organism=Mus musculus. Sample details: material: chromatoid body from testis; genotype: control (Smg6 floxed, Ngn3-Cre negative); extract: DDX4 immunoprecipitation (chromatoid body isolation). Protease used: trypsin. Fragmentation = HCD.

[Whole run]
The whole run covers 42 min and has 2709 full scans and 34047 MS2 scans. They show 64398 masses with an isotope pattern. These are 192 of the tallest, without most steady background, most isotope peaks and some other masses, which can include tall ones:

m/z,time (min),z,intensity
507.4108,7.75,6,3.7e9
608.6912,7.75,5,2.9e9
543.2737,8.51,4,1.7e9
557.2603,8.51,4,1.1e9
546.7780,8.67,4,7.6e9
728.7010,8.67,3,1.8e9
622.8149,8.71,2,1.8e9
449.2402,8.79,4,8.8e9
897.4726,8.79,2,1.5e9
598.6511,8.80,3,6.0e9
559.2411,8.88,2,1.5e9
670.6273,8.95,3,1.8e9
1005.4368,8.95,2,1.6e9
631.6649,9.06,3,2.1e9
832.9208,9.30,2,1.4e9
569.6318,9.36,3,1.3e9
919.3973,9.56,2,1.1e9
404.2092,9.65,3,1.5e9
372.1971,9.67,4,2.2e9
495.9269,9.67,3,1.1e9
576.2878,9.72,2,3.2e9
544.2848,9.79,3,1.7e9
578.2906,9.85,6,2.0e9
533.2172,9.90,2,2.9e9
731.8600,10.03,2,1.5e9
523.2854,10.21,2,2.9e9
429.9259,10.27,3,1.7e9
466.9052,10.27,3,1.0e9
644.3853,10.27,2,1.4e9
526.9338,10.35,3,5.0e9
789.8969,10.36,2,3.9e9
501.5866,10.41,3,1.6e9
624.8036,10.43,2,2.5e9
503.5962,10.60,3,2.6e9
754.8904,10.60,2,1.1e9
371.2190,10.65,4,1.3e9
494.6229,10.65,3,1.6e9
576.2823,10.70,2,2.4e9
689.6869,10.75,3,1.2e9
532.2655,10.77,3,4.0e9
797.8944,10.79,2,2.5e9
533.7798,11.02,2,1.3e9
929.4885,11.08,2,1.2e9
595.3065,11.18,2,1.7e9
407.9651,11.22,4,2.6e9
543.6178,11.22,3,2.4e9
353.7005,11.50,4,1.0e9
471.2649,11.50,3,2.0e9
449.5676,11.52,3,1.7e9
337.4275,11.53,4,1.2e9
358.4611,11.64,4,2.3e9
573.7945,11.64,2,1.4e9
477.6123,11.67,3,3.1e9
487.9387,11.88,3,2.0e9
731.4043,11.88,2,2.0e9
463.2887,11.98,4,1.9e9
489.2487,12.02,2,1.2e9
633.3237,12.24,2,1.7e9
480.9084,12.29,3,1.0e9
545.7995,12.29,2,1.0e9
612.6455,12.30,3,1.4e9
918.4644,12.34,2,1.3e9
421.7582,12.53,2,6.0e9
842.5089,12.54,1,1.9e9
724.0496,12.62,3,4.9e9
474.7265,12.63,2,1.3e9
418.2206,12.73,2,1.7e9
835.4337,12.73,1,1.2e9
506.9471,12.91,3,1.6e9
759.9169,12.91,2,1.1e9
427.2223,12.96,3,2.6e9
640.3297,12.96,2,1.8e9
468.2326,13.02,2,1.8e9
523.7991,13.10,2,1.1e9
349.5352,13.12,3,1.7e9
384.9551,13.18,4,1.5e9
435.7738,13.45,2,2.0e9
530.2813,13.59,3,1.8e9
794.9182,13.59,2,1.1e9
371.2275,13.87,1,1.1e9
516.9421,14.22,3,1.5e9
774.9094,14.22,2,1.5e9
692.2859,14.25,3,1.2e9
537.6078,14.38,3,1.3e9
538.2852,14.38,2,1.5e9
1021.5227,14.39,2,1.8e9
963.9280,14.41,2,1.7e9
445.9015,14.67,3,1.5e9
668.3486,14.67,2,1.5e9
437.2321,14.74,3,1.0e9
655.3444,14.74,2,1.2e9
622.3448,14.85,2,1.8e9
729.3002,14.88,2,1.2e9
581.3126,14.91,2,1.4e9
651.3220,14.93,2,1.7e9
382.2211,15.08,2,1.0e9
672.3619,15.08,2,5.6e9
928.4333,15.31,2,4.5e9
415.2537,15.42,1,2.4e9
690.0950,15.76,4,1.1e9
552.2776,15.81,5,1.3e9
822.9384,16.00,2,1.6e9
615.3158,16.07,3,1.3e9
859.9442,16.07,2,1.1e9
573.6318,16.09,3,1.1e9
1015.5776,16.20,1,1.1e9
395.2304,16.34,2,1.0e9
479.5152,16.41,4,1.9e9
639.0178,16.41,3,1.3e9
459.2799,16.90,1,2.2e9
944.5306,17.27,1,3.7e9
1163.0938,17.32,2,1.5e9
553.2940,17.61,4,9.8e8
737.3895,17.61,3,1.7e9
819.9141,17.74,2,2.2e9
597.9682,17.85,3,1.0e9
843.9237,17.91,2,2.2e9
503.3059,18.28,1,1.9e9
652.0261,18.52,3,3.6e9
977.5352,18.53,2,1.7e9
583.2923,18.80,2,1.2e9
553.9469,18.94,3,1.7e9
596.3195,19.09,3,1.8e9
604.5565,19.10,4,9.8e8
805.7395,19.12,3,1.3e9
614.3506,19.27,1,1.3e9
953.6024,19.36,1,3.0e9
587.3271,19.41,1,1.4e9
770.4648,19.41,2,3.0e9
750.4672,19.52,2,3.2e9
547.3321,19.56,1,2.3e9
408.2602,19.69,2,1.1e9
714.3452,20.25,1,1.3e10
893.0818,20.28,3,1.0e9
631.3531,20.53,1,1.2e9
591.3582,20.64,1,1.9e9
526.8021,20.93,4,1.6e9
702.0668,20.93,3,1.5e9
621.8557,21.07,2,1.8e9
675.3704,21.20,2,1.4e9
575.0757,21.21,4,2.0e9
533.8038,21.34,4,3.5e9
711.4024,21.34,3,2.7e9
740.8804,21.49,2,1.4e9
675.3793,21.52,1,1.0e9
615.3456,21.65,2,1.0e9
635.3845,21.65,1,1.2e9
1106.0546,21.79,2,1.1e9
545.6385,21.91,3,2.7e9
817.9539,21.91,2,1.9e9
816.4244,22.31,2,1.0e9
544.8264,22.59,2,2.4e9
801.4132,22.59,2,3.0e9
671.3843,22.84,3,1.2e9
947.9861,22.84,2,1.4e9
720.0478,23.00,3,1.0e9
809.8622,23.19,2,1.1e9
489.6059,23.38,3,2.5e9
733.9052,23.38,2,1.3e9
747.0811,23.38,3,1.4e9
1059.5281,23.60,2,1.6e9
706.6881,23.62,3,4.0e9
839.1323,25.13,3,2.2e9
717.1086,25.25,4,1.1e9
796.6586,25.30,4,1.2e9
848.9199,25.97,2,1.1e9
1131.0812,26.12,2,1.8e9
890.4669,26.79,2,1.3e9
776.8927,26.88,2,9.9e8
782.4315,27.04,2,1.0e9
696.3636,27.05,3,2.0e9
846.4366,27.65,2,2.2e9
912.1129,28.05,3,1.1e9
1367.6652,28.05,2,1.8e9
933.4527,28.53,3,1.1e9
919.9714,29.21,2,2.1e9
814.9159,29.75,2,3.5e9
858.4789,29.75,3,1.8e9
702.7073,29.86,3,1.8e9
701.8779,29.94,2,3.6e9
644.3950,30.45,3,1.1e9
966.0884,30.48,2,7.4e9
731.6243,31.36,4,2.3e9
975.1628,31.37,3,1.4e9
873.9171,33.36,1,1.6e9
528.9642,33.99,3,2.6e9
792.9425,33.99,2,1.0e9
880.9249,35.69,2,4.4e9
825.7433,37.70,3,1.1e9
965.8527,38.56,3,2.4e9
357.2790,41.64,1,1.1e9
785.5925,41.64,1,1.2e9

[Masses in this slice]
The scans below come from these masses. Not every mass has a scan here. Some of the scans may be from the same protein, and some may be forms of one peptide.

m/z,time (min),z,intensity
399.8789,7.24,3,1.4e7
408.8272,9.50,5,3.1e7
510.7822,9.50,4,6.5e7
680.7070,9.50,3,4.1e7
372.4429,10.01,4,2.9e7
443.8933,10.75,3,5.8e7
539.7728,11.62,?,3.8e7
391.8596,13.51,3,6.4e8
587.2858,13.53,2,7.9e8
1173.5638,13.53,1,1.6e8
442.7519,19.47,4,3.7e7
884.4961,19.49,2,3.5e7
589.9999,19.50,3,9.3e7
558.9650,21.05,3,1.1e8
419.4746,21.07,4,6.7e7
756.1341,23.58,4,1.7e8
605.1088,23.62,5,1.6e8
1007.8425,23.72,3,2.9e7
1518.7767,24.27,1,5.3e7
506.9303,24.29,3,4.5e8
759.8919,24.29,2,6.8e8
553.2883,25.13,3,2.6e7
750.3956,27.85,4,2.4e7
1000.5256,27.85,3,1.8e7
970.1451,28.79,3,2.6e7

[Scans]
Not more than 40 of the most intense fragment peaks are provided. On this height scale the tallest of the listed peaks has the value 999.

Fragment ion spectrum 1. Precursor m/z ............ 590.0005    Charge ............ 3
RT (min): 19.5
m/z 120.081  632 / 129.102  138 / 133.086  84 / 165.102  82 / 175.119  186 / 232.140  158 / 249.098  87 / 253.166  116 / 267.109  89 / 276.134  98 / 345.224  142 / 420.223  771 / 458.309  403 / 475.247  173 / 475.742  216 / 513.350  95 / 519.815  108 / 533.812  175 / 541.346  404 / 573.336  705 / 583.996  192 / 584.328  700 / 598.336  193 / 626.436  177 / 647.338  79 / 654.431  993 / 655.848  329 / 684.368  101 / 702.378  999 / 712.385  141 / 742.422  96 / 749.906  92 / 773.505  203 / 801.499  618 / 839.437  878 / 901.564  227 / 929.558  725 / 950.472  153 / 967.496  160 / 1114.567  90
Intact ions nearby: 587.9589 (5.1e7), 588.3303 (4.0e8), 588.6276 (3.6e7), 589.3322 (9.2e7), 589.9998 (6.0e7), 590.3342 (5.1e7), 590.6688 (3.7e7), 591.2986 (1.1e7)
Peptide: LRSALLFQHEDLIGR (prob. 0.99)
Fragment annotation:
120.081,immonium F
175.119,y1
232.140,y2
249.098,internal-HE-H2O
253.166,b2-NH3
267.109,internal-HE
276.134,internal-FQ
345.224,y3
420.223,y7++
458.309,y4
475.247,y8-H2O++
475.742,y8-NH3++
513.350,a5
533.812,b9++
541.346,b5
573.336,y5
583.996,p-H2O+++
584.328,p-NH3+++
598.336,b10++
626.436,a6
647.338,b11-NH3++
654.431,b6
655.848,b11++
684.368,y6-H2O
702.378,y6
712.385,b12++
749.906,y13++
773.505,a7
801.499,b7
839.437,y7
901.564,a8
929.558,b8
950.472,y8-NH3
967.496,y8
1114.567,y9

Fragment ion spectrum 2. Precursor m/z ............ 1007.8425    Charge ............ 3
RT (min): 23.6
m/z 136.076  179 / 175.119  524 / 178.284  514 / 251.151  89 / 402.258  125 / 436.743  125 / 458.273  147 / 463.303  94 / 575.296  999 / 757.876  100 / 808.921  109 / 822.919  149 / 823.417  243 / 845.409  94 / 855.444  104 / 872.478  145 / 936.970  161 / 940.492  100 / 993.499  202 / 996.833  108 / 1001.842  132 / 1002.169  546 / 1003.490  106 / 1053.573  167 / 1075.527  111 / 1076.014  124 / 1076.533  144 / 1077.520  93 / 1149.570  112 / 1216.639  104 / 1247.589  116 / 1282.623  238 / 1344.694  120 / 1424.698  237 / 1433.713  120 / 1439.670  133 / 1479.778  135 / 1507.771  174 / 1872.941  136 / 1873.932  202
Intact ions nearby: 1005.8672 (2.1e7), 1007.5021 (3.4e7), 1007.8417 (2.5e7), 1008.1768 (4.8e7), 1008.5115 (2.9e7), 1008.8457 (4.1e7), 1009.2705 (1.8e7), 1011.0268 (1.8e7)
Peptide: LTSRPQWALYQYHIDYNPLMEARR (prob. 0.90)
Fragment annotation:
136.076,immonium Y
175.119,y1
251.151,internal-HI
402.258,y3
436.743,y7++
458.273,b4
575.296,y9++
757.876,y12++
822.919,b13++
823.417,b13++ iso1
855.444,y7-NH3
872.478,y7
936.970,b15++
940.492,b8
1001.842,p-H2O+++
1002.169,p-NH3+++
1053.573,b9
1075.527,b17++
1216.639,b10
1247.589,y10-NH3
1282.623,y20++
1344.694,b11
1479.778,a12
1507.771,b12
1872.941,b15
1873.932,b15 iso1

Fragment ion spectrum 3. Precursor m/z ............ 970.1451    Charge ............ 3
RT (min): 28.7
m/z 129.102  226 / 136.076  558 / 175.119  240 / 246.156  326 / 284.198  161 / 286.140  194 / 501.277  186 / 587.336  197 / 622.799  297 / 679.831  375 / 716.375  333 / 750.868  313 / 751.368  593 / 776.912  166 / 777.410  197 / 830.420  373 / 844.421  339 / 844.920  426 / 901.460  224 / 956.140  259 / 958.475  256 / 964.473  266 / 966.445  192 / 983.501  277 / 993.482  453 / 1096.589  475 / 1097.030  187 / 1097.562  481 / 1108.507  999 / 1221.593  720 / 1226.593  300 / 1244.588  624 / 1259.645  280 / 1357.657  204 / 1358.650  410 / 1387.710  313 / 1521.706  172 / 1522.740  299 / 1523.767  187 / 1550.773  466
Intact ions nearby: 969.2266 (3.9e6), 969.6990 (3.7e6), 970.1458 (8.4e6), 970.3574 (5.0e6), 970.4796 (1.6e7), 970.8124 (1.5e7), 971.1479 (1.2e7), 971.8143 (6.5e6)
Peptide: [Carbamyl]-LTSRPQWALYQYHIDYNPLMEAR (prob. 0.45)
Fragment annotation:
129.102,a1
136.076,immonium Y
175.119,y1
246.156,y2
501.277,b4
679.831,y11++
716.375,y6
830.420,y7
844.421,b13++
844.920,b13++ iso1
958.475,b15++
964.473,p-NH3+++
983.501,b8
993.482,y8
1096.589,b9
1097.030,b17++
1108.507,y9
1221.593,y10
1259.645,b10
1358.650,y11
1387.710,b11
1521.706,y12
1550.773,b12

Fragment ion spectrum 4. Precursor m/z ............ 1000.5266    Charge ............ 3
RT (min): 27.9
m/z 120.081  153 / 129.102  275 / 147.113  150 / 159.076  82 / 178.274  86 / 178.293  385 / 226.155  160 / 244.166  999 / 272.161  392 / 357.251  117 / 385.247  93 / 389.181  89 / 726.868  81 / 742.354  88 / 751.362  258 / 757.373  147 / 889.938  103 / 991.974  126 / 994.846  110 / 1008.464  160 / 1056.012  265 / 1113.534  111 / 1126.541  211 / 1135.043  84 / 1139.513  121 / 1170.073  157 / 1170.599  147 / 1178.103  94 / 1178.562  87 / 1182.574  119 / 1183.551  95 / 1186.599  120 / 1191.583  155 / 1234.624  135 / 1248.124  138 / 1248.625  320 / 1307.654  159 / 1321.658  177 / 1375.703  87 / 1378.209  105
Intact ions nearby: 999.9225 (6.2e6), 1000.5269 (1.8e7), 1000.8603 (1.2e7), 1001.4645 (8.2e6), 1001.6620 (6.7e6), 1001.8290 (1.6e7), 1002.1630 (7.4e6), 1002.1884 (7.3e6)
Peptide: SALLFQHEDLIGRC[Carbamidomethyl]HAFDGTILFLPK picked at isotope +1 (prob. 0.90)
Fragment annotation:
120.081,immonium F
129.102,y1-H2O
147.113,y1
159.076,b2
226.155,y2-H2O
244.166,y2
272.161,b3
357.251,y3
385.247,b4
1056.012,b18++
1126.541,b20-NH3++
1135.043,b20++
1182.574,b21-H2O++
1191.583,b21++
1248.124,b22++
1248.625,b22++ iso1
1307.654,y22++
1321.658,b23++
1378.209,b24++

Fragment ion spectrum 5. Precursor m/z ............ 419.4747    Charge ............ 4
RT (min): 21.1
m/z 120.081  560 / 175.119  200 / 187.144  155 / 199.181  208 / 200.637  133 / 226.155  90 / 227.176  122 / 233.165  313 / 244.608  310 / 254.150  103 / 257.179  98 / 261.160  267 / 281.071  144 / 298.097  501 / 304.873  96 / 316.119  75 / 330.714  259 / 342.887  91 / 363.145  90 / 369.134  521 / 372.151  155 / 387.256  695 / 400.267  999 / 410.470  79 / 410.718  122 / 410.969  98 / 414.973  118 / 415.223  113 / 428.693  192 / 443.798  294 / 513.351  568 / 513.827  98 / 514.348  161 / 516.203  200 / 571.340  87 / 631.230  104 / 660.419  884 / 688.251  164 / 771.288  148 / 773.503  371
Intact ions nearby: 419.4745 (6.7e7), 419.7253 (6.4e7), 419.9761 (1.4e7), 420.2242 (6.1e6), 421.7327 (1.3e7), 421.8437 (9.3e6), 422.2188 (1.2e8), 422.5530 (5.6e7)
Peptide: C[Carbamidomethyl]HAFDGTILFLPKR (prob. 0.99)
Fragment annotation:
120.081,immonium F
175.119,y1
199.181,internal-IL-CO
200.637,y3++
226.155,internal-PK
227.176,internal-IL
233.165,internal-LF-CO
257.179,y4++
261.160,internal-LF
298.097,b2
316.119,b5++
330.714,y5++
369.134,b3
387.256,y6++
400.267,y3
414.973,p-H2O++++
415.223,p-NH3++++
443.798,y7++
513.351,y4
513.827,y9-H2O++
516.203,b4
571.340,y10-H2O++
631.230,b5
660.419,y5
688.251,b6
771.288,b7-H2O
773.503,y6

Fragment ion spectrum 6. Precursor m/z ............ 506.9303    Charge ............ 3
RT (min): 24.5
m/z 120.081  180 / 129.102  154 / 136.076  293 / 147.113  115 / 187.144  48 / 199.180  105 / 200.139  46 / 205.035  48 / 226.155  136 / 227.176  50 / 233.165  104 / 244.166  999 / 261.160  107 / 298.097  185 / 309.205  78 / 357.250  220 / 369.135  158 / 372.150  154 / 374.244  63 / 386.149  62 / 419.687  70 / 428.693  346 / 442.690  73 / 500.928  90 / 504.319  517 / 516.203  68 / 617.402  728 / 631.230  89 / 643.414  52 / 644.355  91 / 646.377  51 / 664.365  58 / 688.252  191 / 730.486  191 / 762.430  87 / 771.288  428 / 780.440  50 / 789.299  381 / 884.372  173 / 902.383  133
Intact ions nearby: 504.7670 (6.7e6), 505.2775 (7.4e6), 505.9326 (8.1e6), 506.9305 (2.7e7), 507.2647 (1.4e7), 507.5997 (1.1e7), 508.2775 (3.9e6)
Relative to scan 5, the neutral mass is about 156.10 Da lighter. The peaks in common include scan 5's b2, b3, b4, b5 and b6. Moved by the same mass, divided by the ion's charge: that scan's y3 to 244.166 (y2 here), y4 to 357.250 (y3 here), y5 to 504.319 (y4 here), y6 to 617.402 (y5 here), y6++ to 309.205 (y5++ here).
Peptide: C[Carbamidomethyl]HAFDGTILFLPK (prob. 0.99)
Fragment annotation:
120.081,immonium F
129.102,y1-H2O
147.113,y1
199.180,internal-IL-CO
226.155,y2-H2O
227.176,internal-IL
233.165,internal-LF-CO
244.166,y2
261.160,internal-LF
298.097,b2
309.205,y5++
357.250,y3
369.135,b3
374.244,internal-ILF
386.149,b7-H2O++
442.690,b8-H2O++
500.928,p-H2O+++
504.319,y4
516.203,b4
617.402,y5
631.230,b5
688.252,b6
730.486,y6
771.288,b7-H2O
789.299,b7
884.372,b8-H2O
902.383,b8

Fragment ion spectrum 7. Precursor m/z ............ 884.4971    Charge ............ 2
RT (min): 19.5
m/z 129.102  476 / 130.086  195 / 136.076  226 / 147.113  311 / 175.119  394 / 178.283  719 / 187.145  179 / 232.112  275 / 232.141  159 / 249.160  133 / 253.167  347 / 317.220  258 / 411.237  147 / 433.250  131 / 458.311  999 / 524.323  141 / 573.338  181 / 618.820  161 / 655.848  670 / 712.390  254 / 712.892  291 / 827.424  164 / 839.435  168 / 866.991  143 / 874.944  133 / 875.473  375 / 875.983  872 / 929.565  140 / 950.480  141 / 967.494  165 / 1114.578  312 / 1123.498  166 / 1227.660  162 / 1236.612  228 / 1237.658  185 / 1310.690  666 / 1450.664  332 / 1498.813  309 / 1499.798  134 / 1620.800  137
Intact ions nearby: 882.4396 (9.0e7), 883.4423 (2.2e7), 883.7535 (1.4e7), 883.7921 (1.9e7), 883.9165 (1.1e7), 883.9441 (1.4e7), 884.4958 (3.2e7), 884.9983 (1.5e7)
The same neutral mass as scan 1, at another charge and at about the same time. The peaks in common include scan 1's b12++, y1, y2, y4, y5, y7, y8 and y9.
Peptide: LRSALLFQHEDLIGR (prob. 0.99)
Fragment annotation:
175.119,y1
232.141,y2
253.167,b2-NH3
411.237,b4-NH3
458.311,y4
524.323,b5-NH3
573.338,y5
655.848,b11++
712.390,b12++
712.892,b12++ iso1
839.435,y7
875.983,p-NH3++
929.565,b8
950.480,y8-NH3
967.494,y8
1114.578,y9
1227.660,y10
1310.690,b11
1498.813,y13

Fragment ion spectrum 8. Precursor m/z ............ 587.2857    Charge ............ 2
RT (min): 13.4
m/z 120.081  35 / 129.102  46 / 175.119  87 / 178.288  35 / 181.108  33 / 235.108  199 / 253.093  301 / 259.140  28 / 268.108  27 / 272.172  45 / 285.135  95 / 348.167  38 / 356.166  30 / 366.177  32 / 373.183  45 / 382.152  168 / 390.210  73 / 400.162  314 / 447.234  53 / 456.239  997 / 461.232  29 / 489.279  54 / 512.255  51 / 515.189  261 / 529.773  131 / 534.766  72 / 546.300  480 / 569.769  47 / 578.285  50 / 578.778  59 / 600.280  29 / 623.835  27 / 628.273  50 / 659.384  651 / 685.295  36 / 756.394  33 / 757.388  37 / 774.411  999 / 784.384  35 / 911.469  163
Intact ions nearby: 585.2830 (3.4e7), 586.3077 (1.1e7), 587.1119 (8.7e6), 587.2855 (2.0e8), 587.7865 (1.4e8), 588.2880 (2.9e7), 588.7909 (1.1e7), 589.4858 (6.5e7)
Peptide: DFHDLGVNTR (prob. 0.99)
Fragment annotation:
120.081,immonium F
175.119,y1
235.108,a2
253.093,internal-HD
259.140,y2-NH3
285.135,internal-FH
366.177,internal-HDL
373.183,y3-NH3
382.152,b3-H2O
390.210,y3
400.162,b3
447.234,y8-H2O++
456.239,y8++
489.279,y4
515.189,b4
529.773,y9++
546.300,y5
578.285,p-H2O++
578.778,p-NH3++
600.280,a5
628.273,b5
659.384,y6
685.295,b6
756.394,y7-H2O
757.388,y7-NH3
774.411,y7
911.469,y8

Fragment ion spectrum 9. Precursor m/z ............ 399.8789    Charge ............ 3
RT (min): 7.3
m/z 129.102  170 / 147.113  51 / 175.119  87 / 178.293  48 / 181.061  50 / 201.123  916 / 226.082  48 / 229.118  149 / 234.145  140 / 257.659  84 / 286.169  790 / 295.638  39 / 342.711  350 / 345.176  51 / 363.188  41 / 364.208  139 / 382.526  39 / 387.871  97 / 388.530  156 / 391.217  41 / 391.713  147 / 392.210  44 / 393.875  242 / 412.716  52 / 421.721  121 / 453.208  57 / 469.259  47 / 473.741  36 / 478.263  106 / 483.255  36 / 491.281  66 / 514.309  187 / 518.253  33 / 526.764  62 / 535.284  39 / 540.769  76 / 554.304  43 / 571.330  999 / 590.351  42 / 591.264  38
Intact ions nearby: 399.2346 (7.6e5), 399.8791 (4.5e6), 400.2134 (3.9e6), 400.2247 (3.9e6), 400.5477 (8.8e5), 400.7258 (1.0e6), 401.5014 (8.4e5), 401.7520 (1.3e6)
Peptide: QNLDHVKESK (prob. 0.99)
Fragment annotation:
129.102,y1-H2O
147.113,y1
226.082,b2-NH3
234.145,y2
295.638,b5-H2O++
345.176,y3-H2O
363.188,y3
364.208,y6++
393.875,p-H2O+++
412.716,y7-H2O++
421.721,y7++
453.208,b4-H2O
469.259,y8-H2O++
473.741,b8-H2O++
478.263,y8++
491.281,y4
535.284,y9++
590.351,y5

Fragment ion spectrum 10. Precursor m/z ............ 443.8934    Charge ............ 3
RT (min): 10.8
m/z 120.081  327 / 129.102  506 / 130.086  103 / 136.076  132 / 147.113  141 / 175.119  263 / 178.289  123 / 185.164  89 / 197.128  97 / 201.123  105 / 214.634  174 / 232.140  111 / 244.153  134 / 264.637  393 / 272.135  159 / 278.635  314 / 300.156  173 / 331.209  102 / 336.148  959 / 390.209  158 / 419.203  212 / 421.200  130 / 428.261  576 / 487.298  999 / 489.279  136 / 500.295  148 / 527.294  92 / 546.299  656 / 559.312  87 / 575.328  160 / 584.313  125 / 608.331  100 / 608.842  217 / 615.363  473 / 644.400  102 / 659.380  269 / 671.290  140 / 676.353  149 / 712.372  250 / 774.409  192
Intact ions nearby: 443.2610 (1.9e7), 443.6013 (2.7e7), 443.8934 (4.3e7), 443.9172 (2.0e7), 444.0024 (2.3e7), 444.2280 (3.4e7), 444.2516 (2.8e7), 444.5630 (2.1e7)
Against scan 8, the neutral mass is about 156.10 Da heavier. Shared peaks include scan 8's y1, y3, y4, y5, y6 and y7. Moved by the same mass: scan 8's b4 to 671.290 (b5 here).
Peptide: RDFHDLGVNTR (prob. 0.99)
Fragment annotation:
120.081,immonium F
175.119,y1
272.135,b2
278.635,b4++
336.148,b5++
390.209,y3
419.203,b3
421.200,b7++
489.279,y4
546.299,y5
659.380,y6
671.290,b5
774.409,y7

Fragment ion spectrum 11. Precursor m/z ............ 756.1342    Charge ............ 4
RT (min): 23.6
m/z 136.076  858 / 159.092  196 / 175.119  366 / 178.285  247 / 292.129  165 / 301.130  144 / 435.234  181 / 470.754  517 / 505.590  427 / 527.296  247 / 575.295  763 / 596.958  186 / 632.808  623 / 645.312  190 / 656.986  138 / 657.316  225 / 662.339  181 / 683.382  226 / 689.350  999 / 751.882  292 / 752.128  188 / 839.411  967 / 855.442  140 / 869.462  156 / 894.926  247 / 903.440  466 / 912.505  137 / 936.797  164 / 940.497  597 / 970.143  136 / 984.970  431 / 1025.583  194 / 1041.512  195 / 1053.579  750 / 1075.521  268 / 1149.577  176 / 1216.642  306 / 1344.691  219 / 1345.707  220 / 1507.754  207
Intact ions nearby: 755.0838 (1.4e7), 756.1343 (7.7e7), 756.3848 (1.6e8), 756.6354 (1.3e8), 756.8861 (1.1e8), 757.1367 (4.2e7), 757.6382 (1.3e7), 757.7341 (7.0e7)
The same neutral mass as scan 2, in a different charge state and at about the same time. The peaks in common include that scan's b8, b9, b10, b11, b12, b17++, y1 and y9++.
Peptide: LTSRPQWALYQYHIDYNPLMEARR (prob. 0.99)
Fragment annotation:
136.076,immonium Y
159.092,immonium W
175.119,y1
292.129,internal-YQ
301.130,internal-YH
435.234,b7++
470.754,b8++
505.590,y12+++
527.296,b9++
575.295,y9++
632.808,y10++
645.312,y5-NH3
656.986,y15+++
657.316,y15+++ iso1
662.339,y5
683.382,b6
689.350,y11++
751.882,p-NH3++++
752.128,p-NH3++++ iso1
839.411,y13++
855.442,y7-NH3
869.462,b7
894.926,y14-NH3++
903.440,y14++
912.505,a8
940.497,b8
970.143,y23+++
984.970,y15++
1025.583,a9
1041.512,y16++
1053.579,b9
1075.521,b17++
1149.577,y9
1216.642,b10
1344.691,b11
1507.754,b12

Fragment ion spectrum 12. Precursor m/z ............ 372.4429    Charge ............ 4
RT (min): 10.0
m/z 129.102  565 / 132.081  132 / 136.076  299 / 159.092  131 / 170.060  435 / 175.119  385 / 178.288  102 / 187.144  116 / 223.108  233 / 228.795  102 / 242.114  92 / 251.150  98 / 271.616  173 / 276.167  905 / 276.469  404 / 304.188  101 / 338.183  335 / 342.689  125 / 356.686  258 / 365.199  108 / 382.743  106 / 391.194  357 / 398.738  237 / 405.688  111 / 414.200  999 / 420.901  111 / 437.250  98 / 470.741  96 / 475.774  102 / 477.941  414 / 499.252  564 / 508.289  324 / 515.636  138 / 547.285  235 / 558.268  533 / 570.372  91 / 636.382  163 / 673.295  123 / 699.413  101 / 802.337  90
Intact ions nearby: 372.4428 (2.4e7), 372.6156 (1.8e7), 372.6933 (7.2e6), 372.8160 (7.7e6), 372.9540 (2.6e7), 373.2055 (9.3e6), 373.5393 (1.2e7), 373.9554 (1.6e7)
Peptide: RRDFHDLGVN[Deamidated]TR (prob. 0.99)
Fragment annotation:
175.119,y1
276.167,y2
276.469,b6+++
356.686,b5++
391.194,y3
405.688,b6-NH3++
414.200,b6++
470.741,b7++
499.252,b8++
547.285,y5

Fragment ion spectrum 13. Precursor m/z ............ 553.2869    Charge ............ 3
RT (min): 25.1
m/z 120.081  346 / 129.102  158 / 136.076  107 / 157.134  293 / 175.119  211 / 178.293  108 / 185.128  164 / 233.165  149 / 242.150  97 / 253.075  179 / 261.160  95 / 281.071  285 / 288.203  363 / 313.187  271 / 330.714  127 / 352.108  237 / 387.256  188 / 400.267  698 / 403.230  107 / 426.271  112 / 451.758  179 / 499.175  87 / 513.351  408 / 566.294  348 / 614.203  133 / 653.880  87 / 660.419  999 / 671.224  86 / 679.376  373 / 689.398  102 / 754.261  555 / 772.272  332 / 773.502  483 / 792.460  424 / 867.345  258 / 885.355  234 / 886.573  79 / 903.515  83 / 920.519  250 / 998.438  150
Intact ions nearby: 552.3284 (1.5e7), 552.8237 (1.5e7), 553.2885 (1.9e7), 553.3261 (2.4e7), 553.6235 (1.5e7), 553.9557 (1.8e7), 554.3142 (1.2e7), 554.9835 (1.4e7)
Relative to scan 5, the neutral mass is about 17.03 Da lighter. The peaks in common include scan 5's y1, y3, y4, y5, y5++, y6 and y6++. Moved by the same mass: scan 5's b2 to 281.071, b3 to 352.108, b4 to 499.175, b5 to 614.203, b6 to 671.224.
Peptide: C[Pyro-carbamidomethyl]HAFDGTILFLPKR (prob. 0.75)
Fragment annotation:
120.081,immonium F
175.119,y1
233.165,internal-LF-CO
253.075,a2
261.160,internal-LF
281.071,b2
330.714,y5++
352.108,b3
387.256,y6++
400.267,y3
499.175,b4
513.351,y4
614.203,b5
653.880,y11++
660.419,y5
671.224,b6
689.398,y12++
754.261,b7-H2O
772.272,b7
773.502,y6
867.345,b8-H2O
885.355,b8
998.438,b9

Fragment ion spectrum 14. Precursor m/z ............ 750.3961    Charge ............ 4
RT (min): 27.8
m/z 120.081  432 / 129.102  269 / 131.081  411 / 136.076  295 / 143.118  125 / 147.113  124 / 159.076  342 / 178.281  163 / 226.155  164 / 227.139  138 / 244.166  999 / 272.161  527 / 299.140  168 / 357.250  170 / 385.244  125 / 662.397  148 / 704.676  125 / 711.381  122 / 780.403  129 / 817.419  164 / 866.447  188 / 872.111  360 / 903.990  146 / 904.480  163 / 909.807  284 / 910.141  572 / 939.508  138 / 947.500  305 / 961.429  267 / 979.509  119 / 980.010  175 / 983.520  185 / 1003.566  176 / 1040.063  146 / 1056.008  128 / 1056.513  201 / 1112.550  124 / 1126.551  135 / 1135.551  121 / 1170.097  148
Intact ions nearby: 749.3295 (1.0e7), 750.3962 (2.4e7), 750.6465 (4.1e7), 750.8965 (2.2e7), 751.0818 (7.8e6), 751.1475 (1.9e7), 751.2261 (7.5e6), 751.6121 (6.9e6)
Compared with scan 6, the neutral mass is about 1479.79 Da heavier. Shared peaks include scan 6's y1, y2 and y3.
Peptide: SALLFQHEDLIGRC[Carbamidomethyl]HAFDGTILFLPK (prob. 0.90)
Fragment annotation:
120.081,immonium F
129.102,y1-H2O
131.081,a2
147.113,y1
159.076,b2
226.155,y2-H2O
227.139,y2-NH3
244.166,y2
272.161,b3
357.250,y3
385.244,b4
780.403,y20+++
866.447,y15++
872.111,y22+++
909.807,y23+++
910.141,y23+++ iso1
947.500,y24+++
1056.008,b18++
1056.513,b18++ iso1
1170.097,y20++

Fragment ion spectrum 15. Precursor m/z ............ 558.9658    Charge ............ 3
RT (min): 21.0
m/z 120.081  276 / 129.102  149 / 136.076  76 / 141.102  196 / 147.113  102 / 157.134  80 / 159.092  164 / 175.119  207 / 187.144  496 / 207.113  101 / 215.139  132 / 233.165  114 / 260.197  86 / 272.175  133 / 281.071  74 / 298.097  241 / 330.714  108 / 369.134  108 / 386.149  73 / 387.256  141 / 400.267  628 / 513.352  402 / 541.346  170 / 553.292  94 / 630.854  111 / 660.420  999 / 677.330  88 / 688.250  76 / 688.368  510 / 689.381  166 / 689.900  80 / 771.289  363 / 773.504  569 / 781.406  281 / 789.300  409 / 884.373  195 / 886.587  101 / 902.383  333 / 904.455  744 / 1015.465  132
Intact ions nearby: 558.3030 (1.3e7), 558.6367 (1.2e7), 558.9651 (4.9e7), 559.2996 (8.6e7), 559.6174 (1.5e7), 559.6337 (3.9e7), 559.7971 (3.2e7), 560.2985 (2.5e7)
The same neutral mass as scan 5, at another charge and at about the same time. The peaks in common include scan 5's b6, y1, y3, y4, y5, y5++, y6 and y6++.
Peptide: C[Carbamidomethyl]HAFDGTILFLPKR (prob. 0.99)
Fragment annotation:
120.081,immonium F
175.119,y1
187.144,internal-TI-CO
215.139,internal-TI
298.097,b2
330.714,y5++
369.134,b3
386.149,b7-H2O++
387.256,y6++
400.267,y3
513.352,y4
553.292,p-NH3+++
660.420,y5
688.250,b6
771.289,b7-H2O
773.504,y6
789.300,b7
884.373,b8-H2O
886.587,y7
902.383,b8
1015.465,b9

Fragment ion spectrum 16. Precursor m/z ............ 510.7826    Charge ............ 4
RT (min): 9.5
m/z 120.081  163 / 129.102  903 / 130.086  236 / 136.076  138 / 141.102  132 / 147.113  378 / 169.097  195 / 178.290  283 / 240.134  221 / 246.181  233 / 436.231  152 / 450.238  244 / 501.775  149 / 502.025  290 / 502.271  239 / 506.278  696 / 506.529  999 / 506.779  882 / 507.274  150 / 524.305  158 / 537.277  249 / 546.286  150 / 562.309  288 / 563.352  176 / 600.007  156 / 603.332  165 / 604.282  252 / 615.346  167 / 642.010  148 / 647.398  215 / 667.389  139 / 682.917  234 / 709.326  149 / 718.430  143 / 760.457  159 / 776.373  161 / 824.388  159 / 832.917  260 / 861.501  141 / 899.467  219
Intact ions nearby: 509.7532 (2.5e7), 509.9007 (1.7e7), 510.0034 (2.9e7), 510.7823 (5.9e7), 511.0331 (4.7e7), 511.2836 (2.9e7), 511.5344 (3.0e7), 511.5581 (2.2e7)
Peptide: QNLDHVKESKTGSSGIIVK (prob. 0.90)
Fragment annotation:
129.102,y1-H2O
130.086,y1-NH3
147.113,y1
246.181,y2
506.278,p-H2O++++
506.529,p-NH3++++
506.779,p-NH3++++ iso1
562.309,y16+++
600.007,y17+++
667.389,y13++
760.457,y8
776.373,b15-NH3++
832.917,b16-NH3++
861.501,y9

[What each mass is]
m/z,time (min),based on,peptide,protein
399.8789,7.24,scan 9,QNLDHVKESK,Piwil1
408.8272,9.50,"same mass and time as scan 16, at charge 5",QNLDHVKESKTGSSGIIVK,Piwil1
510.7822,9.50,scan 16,QNLDHVKESKTGSSGIIVK,Piwil1
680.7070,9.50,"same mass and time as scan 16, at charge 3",QNLDHVKESKTGSSGIIVK,Piwil1
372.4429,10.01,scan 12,RRDFHDLGVN[Deamidated]TR,Piwil1
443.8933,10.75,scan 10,RDFHDLGVNTR,Piwil1
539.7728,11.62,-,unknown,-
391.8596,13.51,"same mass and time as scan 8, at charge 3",DFHDLGVNTR,Piwil1
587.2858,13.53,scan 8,DFHDLGVNTR,Piwil1
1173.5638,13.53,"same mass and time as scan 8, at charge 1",DFHDLGVNTR,Piwil1
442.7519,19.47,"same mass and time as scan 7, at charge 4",LRSALLFQHEDLIGR,Piwil1
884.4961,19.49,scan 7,LRSALLFQHEDLIGR,Piwil1
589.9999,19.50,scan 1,LRSALLFQHEDLIGR,Piwil1
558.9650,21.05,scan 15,C[Carbamidomethyl]HAFDGTILFLPKR,Piwil1
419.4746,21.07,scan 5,C[Carbamidomethyl]HAFDGTILFLPKR,Piwil1
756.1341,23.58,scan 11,LTSRPQWALYQYHIDYNPLMEARR,Piwil1
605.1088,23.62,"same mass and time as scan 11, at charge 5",LTSRPQWALYQYHIDYNPLMEARR,Piwil1
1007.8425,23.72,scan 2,LTSRPQWALYQYHIDYNPLMEARR,Piwil1
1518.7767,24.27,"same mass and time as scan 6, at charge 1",C[Carbamidomethyl]HAFDGTILFLPK,Piwil1
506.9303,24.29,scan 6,C[Carbamidomethyl]HAFDGTILFLPK,Piwil1
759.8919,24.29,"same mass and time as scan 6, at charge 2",C[Carbamidomethyl]HAFDGTILFLPK,Piwil1
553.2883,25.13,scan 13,C[Pyro-carbamidomethyl]HAFDGTILFLPKR (uncertain),"Piwil1, if the peptide is right"
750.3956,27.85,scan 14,SALLFQHEDLIGRC[Carbamidomethyl]HAFDGTILFLPK,Piwil1
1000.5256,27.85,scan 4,SALLFQHEDLIGRC[Carbamidomethyl]HAFDGTILFLPK picked at isotope +1,Piwil1
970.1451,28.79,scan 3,[Carbamyl]-LTSRPQWALYQYHIDYNPLMEAR (only a guess),"Piwil1, if the peptide is right"

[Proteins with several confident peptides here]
- Scans 1, 2, 4, 5, 6, 7, 8, 9, 10, 11, 12, 14, 15 and 16: 10 peptides of Piwi-like protein 1 (Piwil1, Q9JMB7). These scans cover residues 84-114 and 122-174 of its 862 residues. Scans 3 and 13 may belong here too.